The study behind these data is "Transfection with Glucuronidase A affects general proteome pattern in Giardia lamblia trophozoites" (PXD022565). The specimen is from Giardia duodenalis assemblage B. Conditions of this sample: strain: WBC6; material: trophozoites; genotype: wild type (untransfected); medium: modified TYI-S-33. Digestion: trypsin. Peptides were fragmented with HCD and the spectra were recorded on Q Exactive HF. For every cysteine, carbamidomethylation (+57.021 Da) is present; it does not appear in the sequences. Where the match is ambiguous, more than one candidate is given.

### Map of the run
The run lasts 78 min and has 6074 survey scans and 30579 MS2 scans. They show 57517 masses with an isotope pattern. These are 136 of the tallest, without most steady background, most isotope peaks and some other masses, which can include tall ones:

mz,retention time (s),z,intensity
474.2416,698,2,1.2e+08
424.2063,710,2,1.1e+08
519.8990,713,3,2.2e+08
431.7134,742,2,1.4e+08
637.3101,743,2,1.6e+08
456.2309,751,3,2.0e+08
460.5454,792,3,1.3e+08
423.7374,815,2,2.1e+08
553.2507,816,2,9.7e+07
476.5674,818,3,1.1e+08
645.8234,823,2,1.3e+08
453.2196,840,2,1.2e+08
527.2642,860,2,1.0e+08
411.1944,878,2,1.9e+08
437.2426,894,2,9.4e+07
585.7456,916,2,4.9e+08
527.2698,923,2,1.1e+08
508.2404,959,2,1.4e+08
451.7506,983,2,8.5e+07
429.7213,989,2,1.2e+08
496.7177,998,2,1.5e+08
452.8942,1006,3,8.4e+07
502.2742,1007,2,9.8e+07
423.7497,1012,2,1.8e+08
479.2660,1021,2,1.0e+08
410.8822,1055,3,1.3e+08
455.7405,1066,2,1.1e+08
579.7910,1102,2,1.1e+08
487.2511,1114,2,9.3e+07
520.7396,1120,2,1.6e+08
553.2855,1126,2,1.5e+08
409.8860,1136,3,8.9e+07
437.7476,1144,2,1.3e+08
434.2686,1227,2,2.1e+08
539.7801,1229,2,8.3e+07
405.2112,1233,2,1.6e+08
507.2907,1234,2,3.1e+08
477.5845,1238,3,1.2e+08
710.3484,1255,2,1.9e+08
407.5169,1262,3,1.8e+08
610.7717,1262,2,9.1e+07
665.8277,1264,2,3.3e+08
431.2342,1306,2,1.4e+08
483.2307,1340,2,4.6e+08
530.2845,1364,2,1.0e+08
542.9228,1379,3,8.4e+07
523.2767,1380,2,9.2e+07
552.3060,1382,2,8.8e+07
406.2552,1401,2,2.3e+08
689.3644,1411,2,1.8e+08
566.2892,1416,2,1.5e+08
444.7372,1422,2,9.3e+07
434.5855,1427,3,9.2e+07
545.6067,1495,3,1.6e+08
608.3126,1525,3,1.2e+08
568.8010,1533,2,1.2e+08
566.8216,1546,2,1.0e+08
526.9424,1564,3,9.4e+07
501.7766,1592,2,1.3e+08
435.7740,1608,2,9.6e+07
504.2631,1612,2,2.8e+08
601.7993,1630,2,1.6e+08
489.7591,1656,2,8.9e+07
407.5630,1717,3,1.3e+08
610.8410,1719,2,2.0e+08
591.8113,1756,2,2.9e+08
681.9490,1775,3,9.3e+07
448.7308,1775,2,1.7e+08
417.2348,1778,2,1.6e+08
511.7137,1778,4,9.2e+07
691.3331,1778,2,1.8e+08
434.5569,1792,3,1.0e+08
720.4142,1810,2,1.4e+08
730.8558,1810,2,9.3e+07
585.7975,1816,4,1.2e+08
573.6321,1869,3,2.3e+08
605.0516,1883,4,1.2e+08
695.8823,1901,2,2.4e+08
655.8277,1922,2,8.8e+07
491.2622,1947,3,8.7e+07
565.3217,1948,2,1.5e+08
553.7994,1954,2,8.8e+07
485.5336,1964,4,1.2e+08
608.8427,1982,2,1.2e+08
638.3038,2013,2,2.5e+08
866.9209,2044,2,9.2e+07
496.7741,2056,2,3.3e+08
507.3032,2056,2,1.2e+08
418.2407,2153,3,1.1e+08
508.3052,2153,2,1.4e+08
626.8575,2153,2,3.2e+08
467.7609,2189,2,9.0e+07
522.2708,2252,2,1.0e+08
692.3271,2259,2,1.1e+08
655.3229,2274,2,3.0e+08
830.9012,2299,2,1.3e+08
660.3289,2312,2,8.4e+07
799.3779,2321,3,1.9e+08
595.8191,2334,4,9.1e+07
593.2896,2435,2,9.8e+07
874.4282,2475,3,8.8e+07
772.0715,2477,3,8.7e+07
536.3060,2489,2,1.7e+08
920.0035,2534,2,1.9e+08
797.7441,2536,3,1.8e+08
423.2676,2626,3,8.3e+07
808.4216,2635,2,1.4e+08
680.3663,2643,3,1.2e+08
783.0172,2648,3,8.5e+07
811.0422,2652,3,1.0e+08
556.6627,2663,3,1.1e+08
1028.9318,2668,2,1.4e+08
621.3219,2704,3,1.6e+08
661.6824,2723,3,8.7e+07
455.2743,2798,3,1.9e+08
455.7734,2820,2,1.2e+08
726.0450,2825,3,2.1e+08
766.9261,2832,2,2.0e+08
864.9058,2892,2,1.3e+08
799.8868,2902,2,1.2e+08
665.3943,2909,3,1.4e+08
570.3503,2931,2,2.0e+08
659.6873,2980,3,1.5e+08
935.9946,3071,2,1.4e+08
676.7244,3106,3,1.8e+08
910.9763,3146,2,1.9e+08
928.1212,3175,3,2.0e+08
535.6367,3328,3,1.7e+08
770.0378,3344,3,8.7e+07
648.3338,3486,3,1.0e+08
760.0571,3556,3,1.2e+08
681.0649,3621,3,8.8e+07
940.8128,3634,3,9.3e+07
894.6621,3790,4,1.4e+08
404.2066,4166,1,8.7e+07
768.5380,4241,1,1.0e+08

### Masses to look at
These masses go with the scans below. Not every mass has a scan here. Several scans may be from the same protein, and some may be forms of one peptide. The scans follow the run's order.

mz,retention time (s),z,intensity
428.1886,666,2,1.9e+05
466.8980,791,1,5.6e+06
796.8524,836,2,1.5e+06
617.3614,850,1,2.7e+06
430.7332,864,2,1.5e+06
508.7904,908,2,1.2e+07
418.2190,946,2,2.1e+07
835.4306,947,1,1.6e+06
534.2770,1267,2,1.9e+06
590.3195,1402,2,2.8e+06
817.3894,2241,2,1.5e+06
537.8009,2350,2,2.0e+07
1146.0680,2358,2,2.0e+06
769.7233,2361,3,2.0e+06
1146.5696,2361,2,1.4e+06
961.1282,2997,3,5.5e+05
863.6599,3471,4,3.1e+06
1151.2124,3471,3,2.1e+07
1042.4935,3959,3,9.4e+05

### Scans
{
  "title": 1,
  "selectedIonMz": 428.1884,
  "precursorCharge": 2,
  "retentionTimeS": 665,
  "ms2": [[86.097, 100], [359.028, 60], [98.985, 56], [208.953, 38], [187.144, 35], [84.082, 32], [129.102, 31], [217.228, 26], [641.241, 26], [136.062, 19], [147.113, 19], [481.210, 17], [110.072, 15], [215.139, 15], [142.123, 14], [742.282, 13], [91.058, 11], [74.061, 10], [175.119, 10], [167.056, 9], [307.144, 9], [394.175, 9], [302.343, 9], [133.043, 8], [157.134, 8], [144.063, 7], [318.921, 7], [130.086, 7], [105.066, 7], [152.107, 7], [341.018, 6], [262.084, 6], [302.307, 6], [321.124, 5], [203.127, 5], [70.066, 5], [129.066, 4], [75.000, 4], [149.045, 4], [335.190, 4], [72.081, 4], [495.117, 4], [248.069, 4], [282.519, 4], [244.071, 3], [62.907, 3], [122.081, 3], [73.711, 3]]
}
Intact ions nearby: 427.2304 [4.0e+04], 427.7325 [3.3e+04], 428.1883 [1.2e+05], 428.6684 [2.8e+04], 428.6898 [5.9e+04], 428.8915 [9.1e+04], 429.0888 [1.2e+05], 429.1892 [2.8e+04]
Peak assignments: 86.097 imm L/I | 187.144 a2 | 84.082 imm K-NH3 | 129.102 y1-H2O | 641.241 y5 | 147.113 y1 | 481.210 y4 | 215.139 b2 | 742.282 y6 | 74.061 imm T | 307.144 y2 | 394.175 y3 | 133.043 imm C(cam) | 130.086 y1-NH3 | 321.124 y5++
Peptide: LTCSSCK - confident, 99%

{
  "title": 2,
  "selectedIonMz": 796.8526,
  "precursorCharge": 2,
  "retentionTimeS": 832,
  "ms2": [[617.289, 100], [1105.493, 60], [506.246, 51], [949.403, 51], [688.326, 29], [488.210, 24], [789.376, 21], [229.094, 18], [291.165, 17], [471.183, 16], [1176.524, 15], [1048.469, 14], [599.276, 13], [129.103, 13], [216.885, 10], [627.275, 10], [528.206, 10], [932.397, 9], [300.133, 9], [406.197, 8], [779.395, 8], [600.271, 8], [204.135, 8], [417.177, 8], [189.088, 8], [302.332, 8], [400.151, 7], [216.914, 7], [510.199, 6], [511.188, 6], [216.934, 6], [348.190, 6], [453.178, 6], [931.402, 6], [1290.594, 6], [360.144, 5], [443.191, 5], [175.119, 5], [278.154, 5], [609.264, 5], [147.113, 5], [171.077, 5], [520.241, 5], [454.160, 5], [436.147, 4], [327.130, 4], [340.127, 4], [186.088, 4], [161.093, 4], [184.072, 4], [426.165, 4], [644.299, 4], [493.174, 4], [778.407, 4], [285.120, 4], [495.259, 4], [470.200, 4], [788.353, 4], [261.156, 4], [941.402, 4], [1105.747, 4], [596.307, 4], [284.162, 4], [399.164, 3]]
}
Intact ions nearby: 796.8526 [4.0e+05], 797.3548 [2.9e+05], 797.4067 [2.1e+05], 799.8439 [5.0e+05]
Peak assignments: 617.289 y6 | 1105.493 y11 | 949.403 y9 | 688.326 y7 | 488.210 b5 | 789.376 y8 | 229.094 internal-NN | 291.165 y3 | 471.183 b5-NH3 | 1176.524 y12 | 1048.469 y10 | 599.276 y6-H2O | 129.103 y1-H2O | 627.275 b7-NH3 | 528.206 b6-NH3 | 406.197 y4 | 600.271 y6-NH3 | 204.135 y2 | 417.177 b4 | 189.088 b2 | 400.151 b4-NH3 | 931.402 y9-H2O | 1290.594 y13 | 147.113 y1 | 171.077 b2-H2O | 520.241 y5 | 327.130 internal-PND | 186.088 internal-NA | 161.093 a2 | 644.299 b7 | 285.120 b3-H2O | 470.200 b5-H2O | 788.353 precursor-NH3++ | 399.164 b4-H2O
Peptide: STNNAGVCTAPNDSGK - confident, 99%

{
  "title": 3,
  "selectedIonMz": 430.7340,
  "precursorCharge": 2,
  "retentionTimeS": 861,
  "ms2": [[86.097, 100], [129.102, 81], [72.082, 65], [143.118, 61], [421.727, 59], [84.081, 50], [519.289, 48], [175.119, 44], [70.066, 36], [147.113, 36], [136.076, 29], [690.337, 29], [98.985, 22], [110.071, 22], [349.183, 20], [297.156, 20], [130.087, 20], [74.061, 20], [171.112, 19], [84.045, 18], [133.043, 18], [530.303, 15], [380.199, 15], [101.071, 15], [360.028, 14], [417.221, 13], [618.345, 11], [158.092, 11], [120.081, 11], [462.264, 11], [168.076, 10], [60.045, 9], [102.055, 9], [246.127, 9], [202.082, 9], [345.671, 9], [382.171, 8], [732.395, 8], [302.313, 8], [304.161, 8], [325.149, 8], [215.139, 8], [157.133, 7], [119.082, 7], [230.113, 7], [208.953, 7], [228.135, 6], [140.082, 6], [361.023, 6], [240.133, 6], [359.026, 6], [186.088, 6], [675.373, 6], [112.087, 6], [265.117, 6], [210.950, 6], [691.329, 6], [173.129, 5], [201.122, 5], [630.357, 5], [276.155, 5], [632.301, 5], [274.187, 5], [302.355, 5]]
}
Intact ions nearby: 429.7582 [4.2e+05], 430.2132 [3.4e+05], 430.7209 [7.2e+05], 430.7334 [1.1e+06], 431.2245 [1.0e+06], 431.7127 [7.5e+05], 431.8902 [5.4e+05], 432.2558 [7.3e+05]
Peak assignments: 86.097 imm L/I | 72.082 imm V | 421.727 precursor-H2O++ | 519.289 y5 | 175.119 y1 | 349.183 y3 | 84.045 imm Q-NH3 | 101.071 a1 | 618.345 y6 | 158.092 a2 | 462.264 y4 | 168.076 b2-H2O | 60.045 imm S | 382.171 b5-NH3 | 732.395 y8 | 325.149 b4-NH3 | 186.088 b2 | 675.373 y7 | 112.087 imm R-NH3
Peptide: QGGVGISSR - confident, 99%

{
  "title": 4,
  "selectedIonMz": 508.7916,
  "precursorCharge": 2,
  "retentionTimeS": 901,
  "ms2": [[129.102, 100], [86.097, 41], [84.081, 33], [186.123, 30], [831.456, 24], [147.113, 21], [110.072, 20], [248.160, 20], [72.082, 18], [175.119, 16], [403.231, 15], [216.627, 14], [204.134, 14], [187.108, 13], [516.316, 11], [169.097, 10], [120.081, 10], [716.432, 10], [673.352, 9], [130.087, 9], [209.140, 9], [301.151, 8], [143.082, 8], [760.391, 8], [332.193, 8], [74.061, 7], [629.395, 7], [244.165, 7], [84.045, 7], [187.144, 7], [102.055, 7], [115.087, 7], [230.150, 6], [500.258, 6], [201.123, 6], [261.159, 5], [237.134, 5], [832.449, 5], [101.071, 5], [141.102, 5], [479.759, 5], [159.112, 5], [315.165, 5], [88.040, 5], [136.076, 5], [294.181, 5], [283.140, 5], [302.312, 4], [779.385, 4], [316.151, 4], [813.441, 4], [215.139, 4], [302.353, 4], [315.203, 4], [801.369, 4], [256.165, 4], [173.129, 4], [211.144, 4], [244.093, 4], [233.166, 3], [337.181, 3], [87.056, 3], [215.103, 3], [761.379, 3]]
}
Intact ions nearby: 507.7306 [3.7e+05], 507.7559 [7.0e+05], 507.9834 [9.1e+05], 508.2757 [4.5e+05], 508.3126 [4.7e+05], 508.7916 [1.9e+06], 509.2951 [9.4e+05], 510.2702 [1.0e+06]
Peak assignments: 129.102 y1-H2O | 86.097 imm L/I | 84.081 imm K-NH3 | 186.123 b2 | 831.456 y8 | 147.113 y1 | 403.231 y4 | 204.134 y2 | 187.108 y2-NH3 | 516.316 y5 | 169.097 b2-NH3 | 716.432 y7 | 130.087 y1-NH3 | 301.151 b3 | 332.193 y3 | 629.395 y6 | 84.045 imm Q-NH3 | 101.071 imm Q | 315.165 y3-NH3 | 88.040 imm D | 283.140 b3-H2O | 316.151 internal-DSL | 813.441 b8 | 315.203 y6++
Peptide: GKDSLLAQGK - confident, 99%

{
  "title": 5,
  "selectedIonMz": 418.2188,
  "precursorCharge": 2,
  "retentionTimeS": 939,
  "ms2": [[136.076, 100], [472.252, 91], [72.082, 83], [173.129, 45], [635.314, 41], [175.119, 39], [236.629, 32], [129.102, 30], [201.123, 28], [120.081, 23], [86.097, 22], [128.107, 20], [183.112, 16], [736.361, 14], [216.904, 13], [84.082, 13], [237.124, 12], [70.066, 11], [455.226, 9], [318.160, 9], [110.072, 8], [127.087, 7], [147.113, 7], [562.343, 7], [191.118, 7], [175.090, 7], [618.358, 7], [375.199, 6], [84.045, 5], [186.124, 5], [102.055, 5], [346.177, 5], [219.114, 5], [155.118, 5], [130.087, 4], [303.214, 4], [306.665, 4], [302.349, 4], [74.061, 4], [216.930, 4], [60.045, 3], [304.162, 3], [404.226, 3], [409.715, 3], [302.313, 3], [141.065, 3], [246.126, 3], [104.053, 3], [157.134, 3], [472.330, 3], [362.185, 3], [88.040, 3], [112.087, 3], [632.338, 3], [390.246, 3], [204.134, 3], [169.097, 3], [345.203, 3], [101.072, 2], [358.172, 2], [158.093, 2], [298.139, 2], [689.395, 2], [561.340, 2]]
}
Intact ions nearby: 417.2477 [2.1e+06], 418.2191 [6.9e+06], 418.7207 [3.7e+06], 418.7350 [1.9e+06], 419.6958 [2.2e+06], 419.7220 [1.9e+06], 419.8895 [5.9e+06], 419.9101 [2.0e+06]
Peak assignments: 136.076 imm Y | 472.252 y4 | 72.082 imm V | 173.129 a2 | 635.314 y5 | 175.119 y1 | 236.629 y4++ | 201.123 b2 | 183.112 b2-H2O | 736.361 y6 | 70.066 imm P | 455.226 y4-NH3 | 318.160 y5++ | 375.199 y3 | 84.045 imm E-H2O | 102.055 imm E | 346.177 b3-H2O | 74.061 imm T | 304.162 y2 | 112.087 imm R-NH3 | 169.097 internal-PA | 358.172 y3-NH3 | 158.093 y1-NH3 | 298.139 internal-PAE
Peptide: VTYPAER - confident, 99%

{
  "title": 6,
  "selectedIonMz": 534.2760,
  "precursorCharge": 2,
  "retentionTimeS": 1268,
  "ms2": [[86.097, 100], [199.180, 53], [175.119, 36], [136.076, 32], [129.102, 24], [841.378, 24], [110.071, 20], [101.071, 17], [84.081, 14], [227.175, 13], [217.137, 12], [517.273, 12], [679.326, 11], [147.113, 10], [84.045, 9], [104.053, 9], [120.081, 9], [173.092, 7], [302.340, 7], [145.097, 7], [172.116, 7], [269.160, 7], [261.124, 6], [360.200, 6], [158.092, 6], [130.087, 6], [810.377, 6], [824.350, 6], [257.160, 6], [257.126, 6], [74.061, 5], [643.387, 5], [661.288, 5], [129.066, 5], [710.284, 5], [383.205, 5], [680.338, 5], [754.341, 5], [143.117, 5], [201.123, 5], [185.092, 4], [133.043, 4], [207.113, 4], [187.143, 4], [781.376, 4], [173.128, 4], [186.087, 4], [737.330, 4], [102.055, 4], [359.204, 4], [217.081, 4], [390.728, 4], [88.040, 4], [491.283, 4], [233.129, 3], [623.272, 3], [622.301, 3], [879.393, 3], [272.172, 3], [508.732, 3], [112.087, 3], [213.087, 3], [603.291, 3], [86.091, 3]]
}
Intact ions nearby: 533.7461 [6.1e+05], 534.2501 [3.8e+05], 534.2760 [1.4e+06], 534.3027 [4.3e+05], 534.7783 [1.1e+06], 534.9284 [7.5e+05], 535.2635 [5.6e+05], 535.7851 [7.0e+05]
Peak assignments: 86.097 imm L/I | 199.180 a2 | 841.378 y7 | 110.071 imm H | 101.071 imm Q | 227.175 b2 | 84.045 imm E-H2O | 269.160 y2 | 824.350 y7-NH3 | 383.205 y3 | 754.341 y6 | 781.376 b7-H2O | 737.330 y6-NH3 | 102.055 imm E | 623.272 y5-NH3 | 622.301 y5-H2O
Peptide: LLSNQENHI - probable, 90%

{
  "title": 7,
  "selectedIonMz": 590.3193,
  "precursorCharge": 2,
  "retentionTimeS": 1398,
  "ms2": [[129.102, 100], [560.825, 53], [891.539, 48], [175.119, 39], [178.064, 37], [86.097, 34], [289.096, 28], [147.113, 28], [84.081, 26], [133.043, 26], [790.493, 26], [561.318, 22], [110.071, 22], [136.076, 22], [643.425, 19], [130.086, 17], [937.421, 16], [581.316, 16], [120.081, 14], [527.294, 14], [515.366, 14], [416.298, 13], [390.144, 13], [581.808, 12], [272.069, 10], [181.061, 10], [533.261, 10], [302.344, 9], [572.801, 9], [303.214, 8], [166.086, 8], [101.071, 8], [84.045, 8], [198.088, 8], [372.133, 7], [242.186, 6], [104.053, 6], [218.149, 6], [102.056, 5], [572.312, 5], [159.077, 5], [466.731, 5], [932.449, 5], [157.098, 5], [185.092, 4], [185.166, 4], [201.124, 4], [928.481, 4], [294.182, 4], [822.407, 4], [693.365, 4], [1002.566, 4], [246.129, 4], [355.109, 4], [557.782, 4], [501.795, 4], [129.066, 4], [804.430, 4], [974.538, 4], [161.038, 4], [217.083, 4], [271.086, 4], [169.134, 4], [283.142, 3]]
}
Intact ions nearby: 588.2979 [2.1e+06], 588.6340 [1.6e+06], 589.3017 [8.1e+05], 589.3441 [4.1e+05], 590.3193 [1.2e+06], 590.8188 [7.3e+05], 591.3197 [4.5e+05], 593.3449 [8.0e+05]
Peak assignments: 891.539 y7 | 175.119 y1 | 86.097 imm L/I | 289.096 b2 | 84.081 imm K-NH3 | 133.043 a1 | 790.493 y6 | 643.425 y5 | 581.316 precursor-H2O++ | 120.081 imm F | 515.366 y4 | 416.298 y3 | 390.144 b3 | 581.808 precursor-NH3++ | 272.069 b2-NH3 | 303.214 y2 | 101.071 imm Q | 84.045 imm Q-NH3 | 372.133 b3-H2O | 1002.566 y8-NH3 | 501.795 y8-NH3++ | 271.086 b2-H2O
Peptide: CQTFQVLKR - confident, 99%

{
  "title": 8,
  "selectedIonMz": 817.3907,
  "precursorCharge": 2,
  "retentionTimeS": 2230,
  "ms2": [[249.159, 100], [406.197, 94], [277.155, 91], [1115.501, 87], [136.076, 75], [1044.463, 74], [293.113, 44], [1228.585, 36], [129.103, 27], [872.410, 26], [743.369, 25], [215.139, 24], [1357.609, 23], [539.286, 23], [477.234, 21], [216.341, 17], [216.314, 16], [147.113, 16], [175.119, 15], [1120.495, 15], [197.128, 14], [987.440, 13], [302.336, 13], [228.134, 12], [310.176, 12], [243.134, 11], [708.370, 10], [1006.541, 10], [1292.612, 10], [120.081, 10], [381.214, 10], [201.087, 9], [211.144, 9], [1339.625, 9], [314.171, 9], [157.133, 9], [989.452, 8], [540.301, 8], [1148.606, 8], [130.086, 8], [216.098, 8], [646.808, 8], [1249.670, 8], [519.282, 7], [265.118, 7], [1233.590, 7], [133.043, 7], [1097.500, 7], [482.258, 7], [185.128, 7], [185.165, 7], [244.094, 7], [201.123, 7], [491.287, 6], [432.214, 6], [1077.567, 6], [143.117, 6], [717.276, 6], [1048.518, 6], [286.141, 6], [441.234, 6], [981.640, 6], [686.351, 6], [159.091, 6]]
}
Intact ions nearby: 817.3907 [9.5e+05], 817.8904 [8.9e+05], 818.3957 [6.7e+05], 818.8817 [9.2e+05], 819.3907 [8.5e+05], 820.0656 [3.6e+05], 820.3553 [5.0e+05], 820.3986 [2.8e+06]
Peak assignments: 249.159 a2 | 406.197 b3 | 277.155 b2 | 1115.501 y11 | 136.076 imm Y | 1044.463 y10 | 293.113 internal-YE | 1228.585 y12 | 129.103 y1-H2O | 872.410 y8 | 743.369 y7 | 215.139 internal-EI-CO | 539.286 y5 | 477.234 internal-YEIA | 147.113 y1 | 987.440 y9 | 310.176 y2 | 243.134 internal-EI | 120.081 imm F | 381.214 y3 | 1339.625 y13-H2O | 314.171 internal-EIA | 157.133 internal-IA-CO | 130.086 y1-NH3 | 519.282 b4 | 265.118 internal-YE-CO | 1097.500 y11-H2O | 482.258 y4 | 185.128 internal-IA | 244.094 internal-AGD | 491.287 a4 | 686.351 y6
Peptide: IYEIAGDEGFGTAYK - confident, 99%

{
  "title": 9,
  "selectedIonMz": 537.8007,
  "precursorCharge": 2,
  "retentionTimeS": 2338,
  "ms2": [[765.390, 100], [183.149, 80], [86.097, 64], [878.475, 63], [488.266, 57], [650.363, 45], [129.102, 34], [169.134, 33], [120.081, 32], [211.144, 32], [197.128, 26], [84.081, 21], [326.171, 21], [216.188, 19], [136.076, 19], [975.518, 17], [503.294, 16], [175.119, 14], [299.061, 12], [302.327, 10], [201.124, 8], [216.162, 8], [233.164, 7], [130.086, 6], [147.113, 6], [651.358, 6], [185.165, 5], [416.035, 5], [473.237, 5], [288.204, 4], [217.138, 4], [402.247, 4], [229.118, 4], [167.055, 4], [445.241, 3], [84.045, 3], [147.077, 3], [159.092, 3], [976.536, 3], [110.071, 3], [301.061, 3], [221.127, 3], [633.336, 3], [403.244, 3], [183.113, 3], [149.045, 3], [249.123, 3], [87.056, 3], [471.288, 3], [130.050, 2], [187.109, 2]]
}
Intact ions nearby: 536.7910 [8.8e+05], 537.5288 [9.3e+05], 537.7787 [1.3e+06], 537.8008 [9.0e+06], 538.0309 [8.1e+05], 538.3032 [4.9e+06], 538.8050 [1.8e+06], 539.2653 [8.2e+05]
Peak assignments: 765.390 y6 | 183.149 internal-PL-CO | 86.097 imm L/I | 878.475 y7 | 488.266 y8++ | 650.363 y5 | 169.134 a2 | 120.081 imm F | 211.144 internal-PL | 197.128 b2 | 326.171 internal-PLD | 975.518 y8 | 503.294 y4 | 175.119 y1 | 201.124 internal-LD-CO | 473.237 internal-PLDF | 288.204 y2 | 402.247 y3 | 229.118 internal-LD | 221.127 internal-FT-CO | 633.336 y5-NH3 | 249.123 internal-FT | 87.056 imm N
Peptide: VPLDFTNLR - confident, 99%

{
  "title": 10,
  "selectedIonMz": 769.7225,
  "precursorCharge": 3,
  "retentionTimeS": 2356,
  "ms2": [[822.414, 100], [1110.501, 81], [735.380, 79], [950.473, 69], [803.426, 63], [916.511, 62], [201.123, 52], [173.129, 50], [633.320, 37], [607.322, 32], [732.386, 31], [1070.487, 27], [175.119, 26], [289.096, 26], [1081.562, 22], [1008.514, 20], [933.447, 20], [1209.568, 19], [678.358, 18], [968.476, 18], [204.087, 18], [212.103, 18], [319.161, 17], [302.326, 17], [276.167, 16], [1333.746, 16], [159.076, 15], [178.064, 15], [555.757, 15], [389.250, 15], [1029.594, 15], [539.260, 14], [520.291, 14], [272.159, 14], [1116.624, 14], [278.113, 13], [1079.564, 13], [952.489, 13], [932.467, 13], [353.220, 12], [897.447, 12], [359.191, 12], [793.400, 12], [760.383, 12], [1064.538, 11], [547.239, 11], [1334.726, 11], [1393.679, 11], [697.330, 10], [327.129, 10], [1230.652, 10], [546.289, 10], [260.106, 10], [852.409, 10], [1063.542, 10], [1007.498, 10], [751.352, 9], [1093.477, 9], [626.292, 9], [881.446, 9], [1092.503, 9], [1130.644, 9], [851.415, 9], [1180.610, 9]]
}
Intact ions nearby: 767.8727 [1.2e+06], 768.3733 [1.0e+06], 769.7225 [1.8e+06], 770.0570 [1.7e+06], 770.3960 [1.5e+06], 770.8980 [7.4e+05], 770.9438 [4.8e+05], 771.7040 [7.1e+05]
Peak assignments: 822.414 y8 | 1110.501 y10 | 735.380 y7 | 950.473 y9 | 201.123 b2 | 173.129 a2 | 607.322 y5 | 175.119 y1 | 289.096 internal-CQ | 933.447 y9-NH3 | 1209.568 y11 | 678.358 y6 | 276.167 y2 | 159.076 internal-AS | 555.757 y10++ | 389.250 y3 | 520.291 y4 | 272.159 b3 | 932.467 y9-H2O | 359.191 b4 | 547.239 y10-NH3++ | 1393.679 y13 | 260.106 internal-VC | 852.409 y16-NH3++ | 1093.477 y10-NH3 | 626.292 internal-P[+15.9949]NNNVA | 1092.503 y10-H2O
Peptide: SIASP[+15.9949]NNNVALVCQSGASMITR selected as M+1 - probable, 90%

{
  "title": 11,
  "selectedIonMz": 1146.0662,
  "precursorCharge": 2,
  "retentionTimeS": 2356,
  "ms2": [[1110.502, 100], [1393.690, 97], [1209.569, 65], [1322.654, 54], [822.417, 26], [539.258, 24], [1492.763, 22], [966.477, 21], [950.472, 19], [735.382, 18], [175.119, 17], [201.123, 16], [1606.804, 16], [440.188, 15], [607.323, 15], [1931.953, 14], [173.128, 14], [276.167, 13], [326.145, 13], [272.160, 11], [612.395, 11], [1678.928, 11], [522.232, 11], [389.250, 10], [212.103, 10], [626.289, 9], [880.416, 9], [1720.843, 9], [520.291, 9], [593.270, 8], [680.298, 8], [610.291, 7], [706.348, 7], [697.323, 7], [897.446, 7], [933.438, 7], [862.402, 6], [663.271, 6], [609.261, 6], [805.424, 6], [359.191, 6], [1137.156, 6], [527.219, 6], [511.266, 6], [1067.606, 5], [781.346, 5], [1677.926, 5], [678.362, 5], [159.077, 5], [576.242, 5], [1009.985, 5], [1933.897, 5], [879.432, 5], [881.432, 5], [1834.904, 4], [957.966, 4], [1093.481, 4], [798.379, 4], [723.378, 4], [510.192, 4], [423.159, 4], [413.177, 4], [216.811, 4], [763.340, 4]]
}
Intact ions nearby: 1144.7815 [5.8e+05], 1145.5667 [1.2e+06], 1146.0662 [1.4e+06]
Peak assignments: 1110.502 y10 | 1393.690 y13 | 1209.569 y11 | 1322.654 y12 | 822.417 y8 | 539.258 internal-PNNNV | 1492.763 y14 | 966.477 y18++ | 950.472 y9 | 735.382 y7 | 175.119 y1 | 201.123 b2 | 1606.804 y15 | 440.188 internal-PNNN | 607.323 y5 | 1931.953 y18 | 173.128 a2 | 276.167 y2 | 326.145 internal-PNN | 272.160 b3 | 389.250 y3 | 212.103 internal-PN | 880.416 b9-NH3 | 1720.843 y16 | 520.291 y4 | 610.291 internal-PNNNVA | 897.446 b9 | 933.438 y9-NH3 | 359.191 b4 | 781.346 b8-NH3 | 678.362 y6 | 159.077 internal-AS | 1009.985 y19++ | 879.432 b9-H2O | 1834.904 y17 | 957.966 y18-NH3++ | 1093.481 y10-NH3 | 798.379 b8 | 413.177 internal-SPNN
Peptide: SIASPNNNVALVCQSGASMITR selected as M+1 - confident, 99%

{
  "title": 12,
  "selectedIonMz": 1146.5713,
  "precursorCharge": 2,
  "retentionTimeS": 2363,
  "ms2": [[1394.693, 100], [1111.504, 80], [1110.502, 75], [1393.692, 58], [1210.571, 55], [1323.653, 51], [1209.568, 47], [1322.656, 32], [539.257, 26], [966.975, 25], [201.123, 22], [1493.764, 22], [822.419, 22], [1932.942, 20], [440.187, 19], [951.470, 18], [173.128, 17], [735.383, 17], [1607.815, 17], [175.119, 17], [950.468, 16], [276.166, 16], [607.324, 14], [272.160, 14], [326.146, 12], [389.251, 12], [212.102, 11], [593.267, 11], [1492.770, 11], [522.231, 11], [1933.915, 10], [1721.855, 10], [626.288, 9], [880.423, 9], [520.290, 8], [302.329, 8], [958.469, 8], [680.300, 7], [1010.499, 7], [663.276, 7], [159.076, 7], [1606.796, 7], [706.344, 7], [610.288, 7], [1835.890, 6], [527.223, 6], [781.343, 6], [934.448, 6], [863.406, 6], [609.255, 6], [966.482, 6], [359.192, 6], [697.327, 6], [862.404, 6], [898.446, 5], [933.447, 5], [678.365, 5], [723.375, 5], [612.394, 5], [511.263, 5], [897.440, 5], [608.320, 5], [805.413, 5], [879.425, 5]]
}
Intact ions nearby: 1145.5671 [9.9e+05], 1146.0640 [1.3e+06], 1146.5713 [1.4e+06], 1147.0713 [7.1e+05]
Peak assignments: 1394.693 y13 iso1 | 1111.504 y10 iso1 | 1110.502 y10 | 1393.692 y13 | 1210.571 y11 iso1 | 1323.653 y12 iso1 | 1209.568 y11 | 1322.656 y12 | 539.257 internal-PNNNV | 201.123 b2 | 1493.764 y14 iso1 | 822.419 y8 | 440.187 internal-PNNN | 951.470 y9 iso1 | 173.128 a2 | 735.383 y7 | 175.119 y1 | 950.468 y9 | 276.166 y2 | 607.324 y5 | 272.160 b3 | 326.146 internal-PNN | 389.251 y3 | 212.102 internal-PN | 1492.770 y14 | 880.423 b9-NH3 | 520.290 y4 | 159.076 internal-AS | 1606.796 y15 | 781.343 b8-NH3 | 934.448 y9-NH3 iso1 | 966.482 y18++ | 359.192 b4 | 898.446 b9 iso1 | 933.447 y9-NH3 | 678.365 y6 | 897.440 b9 | 879.425 b9-H2O
Peptide: SIASPNNNVALVCQSGASMITR selected as M+2 - confident, 98%

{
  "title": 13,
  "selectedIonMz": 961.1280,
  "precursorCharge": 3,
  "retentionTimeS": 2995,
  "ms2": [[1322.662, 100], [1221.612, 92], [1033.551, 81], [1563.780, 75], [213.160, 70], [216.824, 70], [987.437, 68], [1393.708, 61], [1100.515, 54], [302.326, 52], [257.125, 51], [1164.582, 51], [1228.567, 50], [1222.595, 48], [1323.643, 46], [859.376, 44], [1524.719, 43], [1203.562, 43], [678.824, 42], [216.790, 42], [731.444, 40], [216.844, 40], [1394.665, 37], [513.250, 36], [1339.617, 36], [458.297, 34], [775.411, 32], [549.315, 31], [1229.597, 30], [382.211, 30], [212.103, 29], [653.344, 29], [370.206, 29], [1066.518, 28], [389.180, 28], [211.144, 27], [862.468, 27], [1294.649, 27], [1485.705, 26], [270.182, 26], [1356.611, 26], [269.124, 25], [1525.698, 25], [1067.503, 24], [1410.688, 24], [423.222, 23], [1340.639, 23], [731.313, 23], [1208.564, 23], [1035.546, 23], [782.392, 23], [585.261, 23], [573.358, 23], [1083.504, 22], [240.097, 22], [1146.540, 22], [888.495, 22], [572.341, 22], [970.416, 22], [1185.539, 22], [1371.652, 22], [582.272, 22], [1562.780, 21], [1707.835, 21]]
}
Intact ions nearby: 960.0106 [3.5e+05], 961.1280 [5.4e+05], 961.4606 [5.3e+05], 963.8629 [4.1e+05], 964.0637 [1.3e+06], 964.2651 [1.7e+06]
Peak assignments: no assignments
Peptide: unknown

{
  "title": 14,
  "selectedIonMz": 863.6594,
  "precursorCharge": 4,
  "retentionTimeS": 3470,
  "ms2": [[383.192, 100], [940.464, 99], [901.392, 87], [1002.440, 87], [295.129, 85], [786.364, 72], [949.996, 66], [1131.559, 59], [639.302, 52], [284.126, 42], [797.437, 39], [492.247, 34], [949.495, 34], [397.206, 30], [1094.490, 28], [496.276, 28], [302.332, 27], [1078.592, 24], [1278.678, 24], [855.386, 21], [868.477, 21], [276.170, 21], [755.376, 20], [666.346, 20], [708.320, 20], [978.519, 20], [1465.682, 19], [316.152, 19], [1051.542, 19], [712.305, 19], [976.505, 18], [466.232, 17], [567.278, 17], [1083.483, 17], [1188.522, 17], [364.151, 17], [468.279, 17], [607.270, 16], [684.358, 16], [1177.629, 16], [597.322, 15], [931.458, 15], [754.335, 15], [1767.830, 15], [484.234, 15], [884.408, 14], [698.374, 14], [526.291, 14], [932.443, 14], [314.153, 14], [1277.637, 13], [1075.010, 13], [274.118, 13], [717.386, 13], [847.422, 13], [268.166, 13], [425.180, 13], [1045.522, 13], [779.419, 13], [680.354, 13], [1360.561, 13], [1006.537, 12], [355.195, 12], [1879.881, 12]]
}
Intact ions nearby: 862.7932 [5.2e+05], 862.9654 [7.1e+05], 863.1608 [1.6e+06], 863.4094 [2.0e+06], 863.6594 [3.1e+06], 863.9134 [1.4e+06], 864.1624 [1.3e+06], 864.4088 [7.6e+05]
Peak assignments: 383.192 internal-PGEV | 940.464 b18++ | 901.392 y7 | 1002.440 y8 | 295.129 y2 | 786.364 y6 | 1131.559 b22++ | 639.302 y5 | 284.126 internal-PGE | 797.437 b8 | 492.247 internal-TDFK | 397.206 b4 | 496.276 b5 | 868.477 b9 | 276.170 internal-FK | 1051.542 b11-H2O | 1188.522 y9 | 364.151 internal-TDF | 468.279 a5 | 597.322 b6 | 931.458 b18-H2O++ | 698.374 b7 | 847.422 b16++ | 268.166 b3 | 425.180 internal-HTGE | 1045.522 b20++ | 779.419 b8-H2O | 680.354 b7-H2O | 1360.561 y11 | 1879.881 b18
Peptide: IPGEVTTVANSVWTHTGEPLGDWTDFKSEFE selected as M+2 - confident, 98%

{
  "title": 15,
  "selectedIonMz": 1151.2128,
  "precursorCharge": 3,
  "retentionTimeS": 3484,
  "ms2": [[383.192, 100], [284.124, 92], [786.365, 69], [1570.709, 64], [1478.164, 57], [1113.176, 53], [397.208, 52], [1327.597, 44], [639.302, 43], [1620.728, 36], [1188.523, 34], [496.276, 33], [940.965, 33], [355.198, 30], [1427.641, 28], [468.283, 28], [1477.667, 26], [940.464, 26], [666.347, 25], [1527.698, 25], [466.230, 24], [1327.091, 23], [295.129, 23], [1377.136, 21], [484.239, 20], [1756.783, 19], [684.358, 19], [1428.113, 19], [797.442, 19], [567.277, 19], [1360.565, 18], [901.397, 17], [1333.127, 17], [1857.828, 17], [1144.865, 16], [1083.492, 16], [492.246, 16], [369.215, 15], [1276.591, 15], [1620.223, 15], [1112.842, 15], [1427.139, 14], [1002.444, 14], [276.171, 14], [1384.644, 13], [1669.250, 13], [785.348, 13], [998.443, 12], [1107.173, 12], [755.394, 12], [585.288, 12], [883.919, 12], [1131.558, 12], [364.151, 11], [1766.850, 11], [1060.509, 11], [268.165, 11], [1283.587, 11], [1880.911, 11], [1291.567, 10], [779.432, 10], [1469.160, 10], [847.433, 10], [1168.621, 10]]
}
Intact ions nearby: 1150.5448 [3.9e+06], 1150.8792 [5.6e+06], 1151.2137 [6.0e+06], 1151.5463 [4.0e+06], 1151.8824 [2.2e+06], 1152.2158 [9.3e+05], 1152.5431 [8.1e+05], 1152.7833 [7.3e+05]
Peak assignments: 383.192 internal-PGEV | 284.124 internal-PGE | 786.365 y6 | 1570.709 y13 | 1478.164 y26++ iso1 | 1113.176 y30+++ iso1 | 397.208 b4 | 1327.597 y23++ iso1 | 639.302 y5 | 1620.728 y29++ iso1 | 1188.523 y9 | 496.276 b5 | 940.965 b18++ iso1 | 1427.641 y25++ iso1 | 468.283 a5 | 1477.667 y26++ | 940.464 b18++ | 1327.091 y23++ | 295.129 y2 | 484.239 internal-PGEVT | 1756.783 y15 | 797.442 b8 | 1360.565 y11 | 901.397 y7 | 1857.828 y16 | 1144.865 precursor-NH3+++ | 492.246 internal-TDFK | 369.215 a4 | 1620.223 y29++ | 1112.842 y30+++ | 1427.139 y25++ | 1002.444 y8 | 585.288 internal-PGEVTT | 1131.558 b22++ | 364.151 internal-TDF | 268.165 b3 | 1291.567 y22++ | 779.432 b8-H2O | 1469.160 y26-NH3++ | 847.433 b16++ | 1168.621 b12
Peptide: IPGEVTTVANSVWTHTGEPLGDWTDFKSEFE selected as M+2 - probable, 95%

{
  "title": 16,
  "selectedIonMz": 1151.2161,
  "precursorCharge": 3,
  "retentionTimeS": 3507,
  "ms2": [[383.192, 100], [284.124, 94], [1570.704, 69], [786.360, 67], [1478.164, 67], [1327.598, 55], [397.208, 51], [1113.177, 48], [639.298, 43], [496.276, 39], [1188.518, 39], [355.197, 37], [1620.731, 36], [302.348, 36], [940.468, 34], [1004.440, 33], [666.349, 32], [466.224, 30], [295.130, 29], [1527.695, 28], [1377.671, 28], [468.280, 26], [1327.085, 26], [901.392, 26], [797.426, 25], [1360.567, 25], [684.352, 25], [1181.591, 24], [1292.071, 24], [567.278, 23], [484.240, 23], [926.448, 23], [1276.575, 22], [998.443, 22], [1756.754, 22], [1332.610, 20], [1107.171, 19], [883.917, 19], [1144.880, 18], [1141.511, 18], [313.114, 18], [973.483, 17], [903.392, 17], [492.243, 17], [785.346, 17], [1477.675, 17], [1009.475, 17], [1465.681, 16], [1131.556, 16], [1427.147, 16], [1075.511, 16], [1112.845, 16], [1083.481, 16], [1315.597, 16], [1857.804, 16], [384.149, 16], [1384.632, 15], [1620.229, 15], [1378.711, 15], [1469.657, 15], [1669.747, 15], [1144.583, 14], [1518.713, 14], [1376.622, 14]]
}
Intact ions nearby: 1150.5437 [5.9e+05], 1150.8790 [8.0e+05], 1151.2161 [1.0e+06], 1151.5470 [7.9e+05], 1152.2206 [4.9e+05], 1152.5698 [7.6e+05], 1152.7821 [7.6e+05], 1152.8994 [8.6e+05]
Peak assignments: 383.192 internal-PGEV | 284.124 internal-PGE | 1570.704 y13 | 786.360 y6 | 1327.598 y23++ iso1 | 397.208 b4 | 1113.177 y30+++ iso1 | 639.298 y5 | 496.276 b5 | 1188.518 y9 | 1620.731 y29++ iso1 | 940.468 b18++ | 295.130 y2 | 468.280 a5 | 1327.085 y23++ | 901.392 y7 | 797.426 b8 | 1360.567 y11 | 484.240 internal-PGEVT | 1756.754 y15 | 1332.610 b25++ | 1144.880 precursor-NH3+++ | 1141.511 y19++ | 492.243 internal-TDFK | 1477.675 y26++ | 1131.556 b22++ | 1427.147 y25++ | 1112.845 y30+++ | 1857.804 y16 | 1620.229 y29++ | 1518.713 y27-NH3++ | 1376.622 y24++
Peptide: IPGEVTTVANSVWTHTGEPLGDWTDFKSEFE selected as M+2 - confident, 98%

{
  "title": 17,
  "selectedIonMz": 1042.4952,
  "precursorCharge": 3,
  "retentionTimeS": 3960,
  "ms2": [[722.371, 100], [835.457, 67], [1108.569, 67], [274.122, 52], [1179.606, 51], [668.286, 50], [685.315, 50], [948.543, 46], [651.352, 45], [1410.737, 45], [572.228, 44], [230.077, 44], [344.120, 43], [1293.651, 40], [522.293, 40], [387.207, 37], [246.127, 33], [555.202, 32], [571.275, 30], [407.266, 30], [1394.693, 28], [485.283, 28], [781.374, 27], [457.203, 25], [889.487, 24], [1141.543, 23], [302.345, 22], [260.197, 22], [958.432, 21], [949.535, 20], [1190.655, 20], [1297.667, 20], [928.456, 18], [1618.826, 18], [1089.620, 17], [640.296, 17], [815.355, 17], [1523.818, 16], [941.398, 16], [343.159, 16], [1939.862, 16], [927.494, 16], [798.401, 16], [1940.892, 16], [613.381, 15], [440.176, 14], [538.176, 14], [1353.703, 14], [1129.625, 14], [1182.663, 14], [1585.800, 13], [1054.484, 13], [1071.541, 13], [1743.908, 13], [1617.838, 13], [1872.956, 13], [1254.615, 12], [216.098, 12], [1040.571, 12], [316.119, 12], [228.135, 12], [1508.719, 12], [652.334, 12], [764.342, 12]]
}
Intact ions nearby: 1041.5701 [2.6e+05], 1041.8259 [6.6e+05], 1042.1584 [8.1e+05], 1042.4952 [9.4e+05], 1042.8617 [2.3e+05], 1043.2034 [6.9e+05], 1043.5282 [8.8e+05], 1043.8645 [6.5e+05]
Peak assignments: 722.371 y6 | 835.457 y7 | 1108.569 y9 | 274.122 internal-IC | 1179.606 y10 | 668.286 b6-NH3 | 685.315 b6 | 948.543 y8 | 572.228 b5 | 230.077 b2 | 344.120 b3 | 1293.651 y11 | 522.293 y4 | 387.207 internal-IIC | 246.127 internal-IC-CO | 555.202 b5-NH3 | 407.266 y3 | 1394.693 y12 | 781.374 b7-NH3 | 457.203 b4 | 260.197 y2 | 958.432 b8 | 941.398 b8-NH3 | 343.159 internal-NLD | 1939.862 y18 | 798.401 b7 | 440.176 b4-NH3 | 1054.484 b9-NH3 | 216.098 internal-NT | 228.135 internal-NL
Peptide: DNNLDIICIIGGDDSNTNACLLAEDFLK selected as M+2 - confident, 98%

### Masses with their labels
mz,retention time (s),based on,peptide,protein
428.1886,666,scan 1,LTCSSCK,LSU ribosomal protein L44E (A0A132NNX2)
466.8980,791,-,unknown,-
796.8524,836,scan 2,STNNAGVCTAPNDSGK,-
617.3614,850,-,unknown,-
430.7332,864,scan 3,QGGVGISSR,-
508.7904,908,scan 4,GKDSLLAQGK,LSU ribosomal protein L44E (A0A132NNX2)
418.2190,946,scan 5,VTYPAER,LSU ribosomal protein L44E (A0A132NNX2)
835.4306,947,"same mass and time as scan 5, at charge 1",VTYPAER,LSU ribosomal protein L44E (A0A132NNX2)
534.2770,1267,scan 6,LLSNQENHI,-
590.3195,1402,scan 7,CQTFQVLKR,LSU ribosomal protein L44E (A0A132NNX2)
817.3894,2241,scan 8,IYEIAGDEGFGTAYK,-
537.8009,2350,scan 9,VPLDFTNLR,-
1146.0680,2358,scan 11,SIASPNNNVALVCQSGASMITR selected as M+1,-
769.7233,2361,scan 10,SIASP[+15.9949]NNNVALVCQSGASMITR selected as M+1,-
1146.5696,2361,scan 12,SIASPNNNVALVCQSGASMITR selected as M+2,-
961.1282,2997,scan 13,unknown,-
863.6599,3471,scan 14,IPGEVTTVANSVWTHTGEPLGDWTDFKSEFE selected as M+2,-
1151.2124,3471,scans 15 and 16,IPGEVTTVANSVWTHTGEPLGDWTDFKSEFE selected as M+2,-
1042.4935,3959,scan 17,DNNLDIICIIGGDDSNTNACLLAEDFLK selected as M+2,-

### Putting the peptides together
- Scans 1, 4, 5 and 7: 4 peptides of LSU ribosomal protein L44E (QR46_4251, A0A132NNX2). These scans cover residues 2-8, 29-38 and 70-85 of its 106 residues.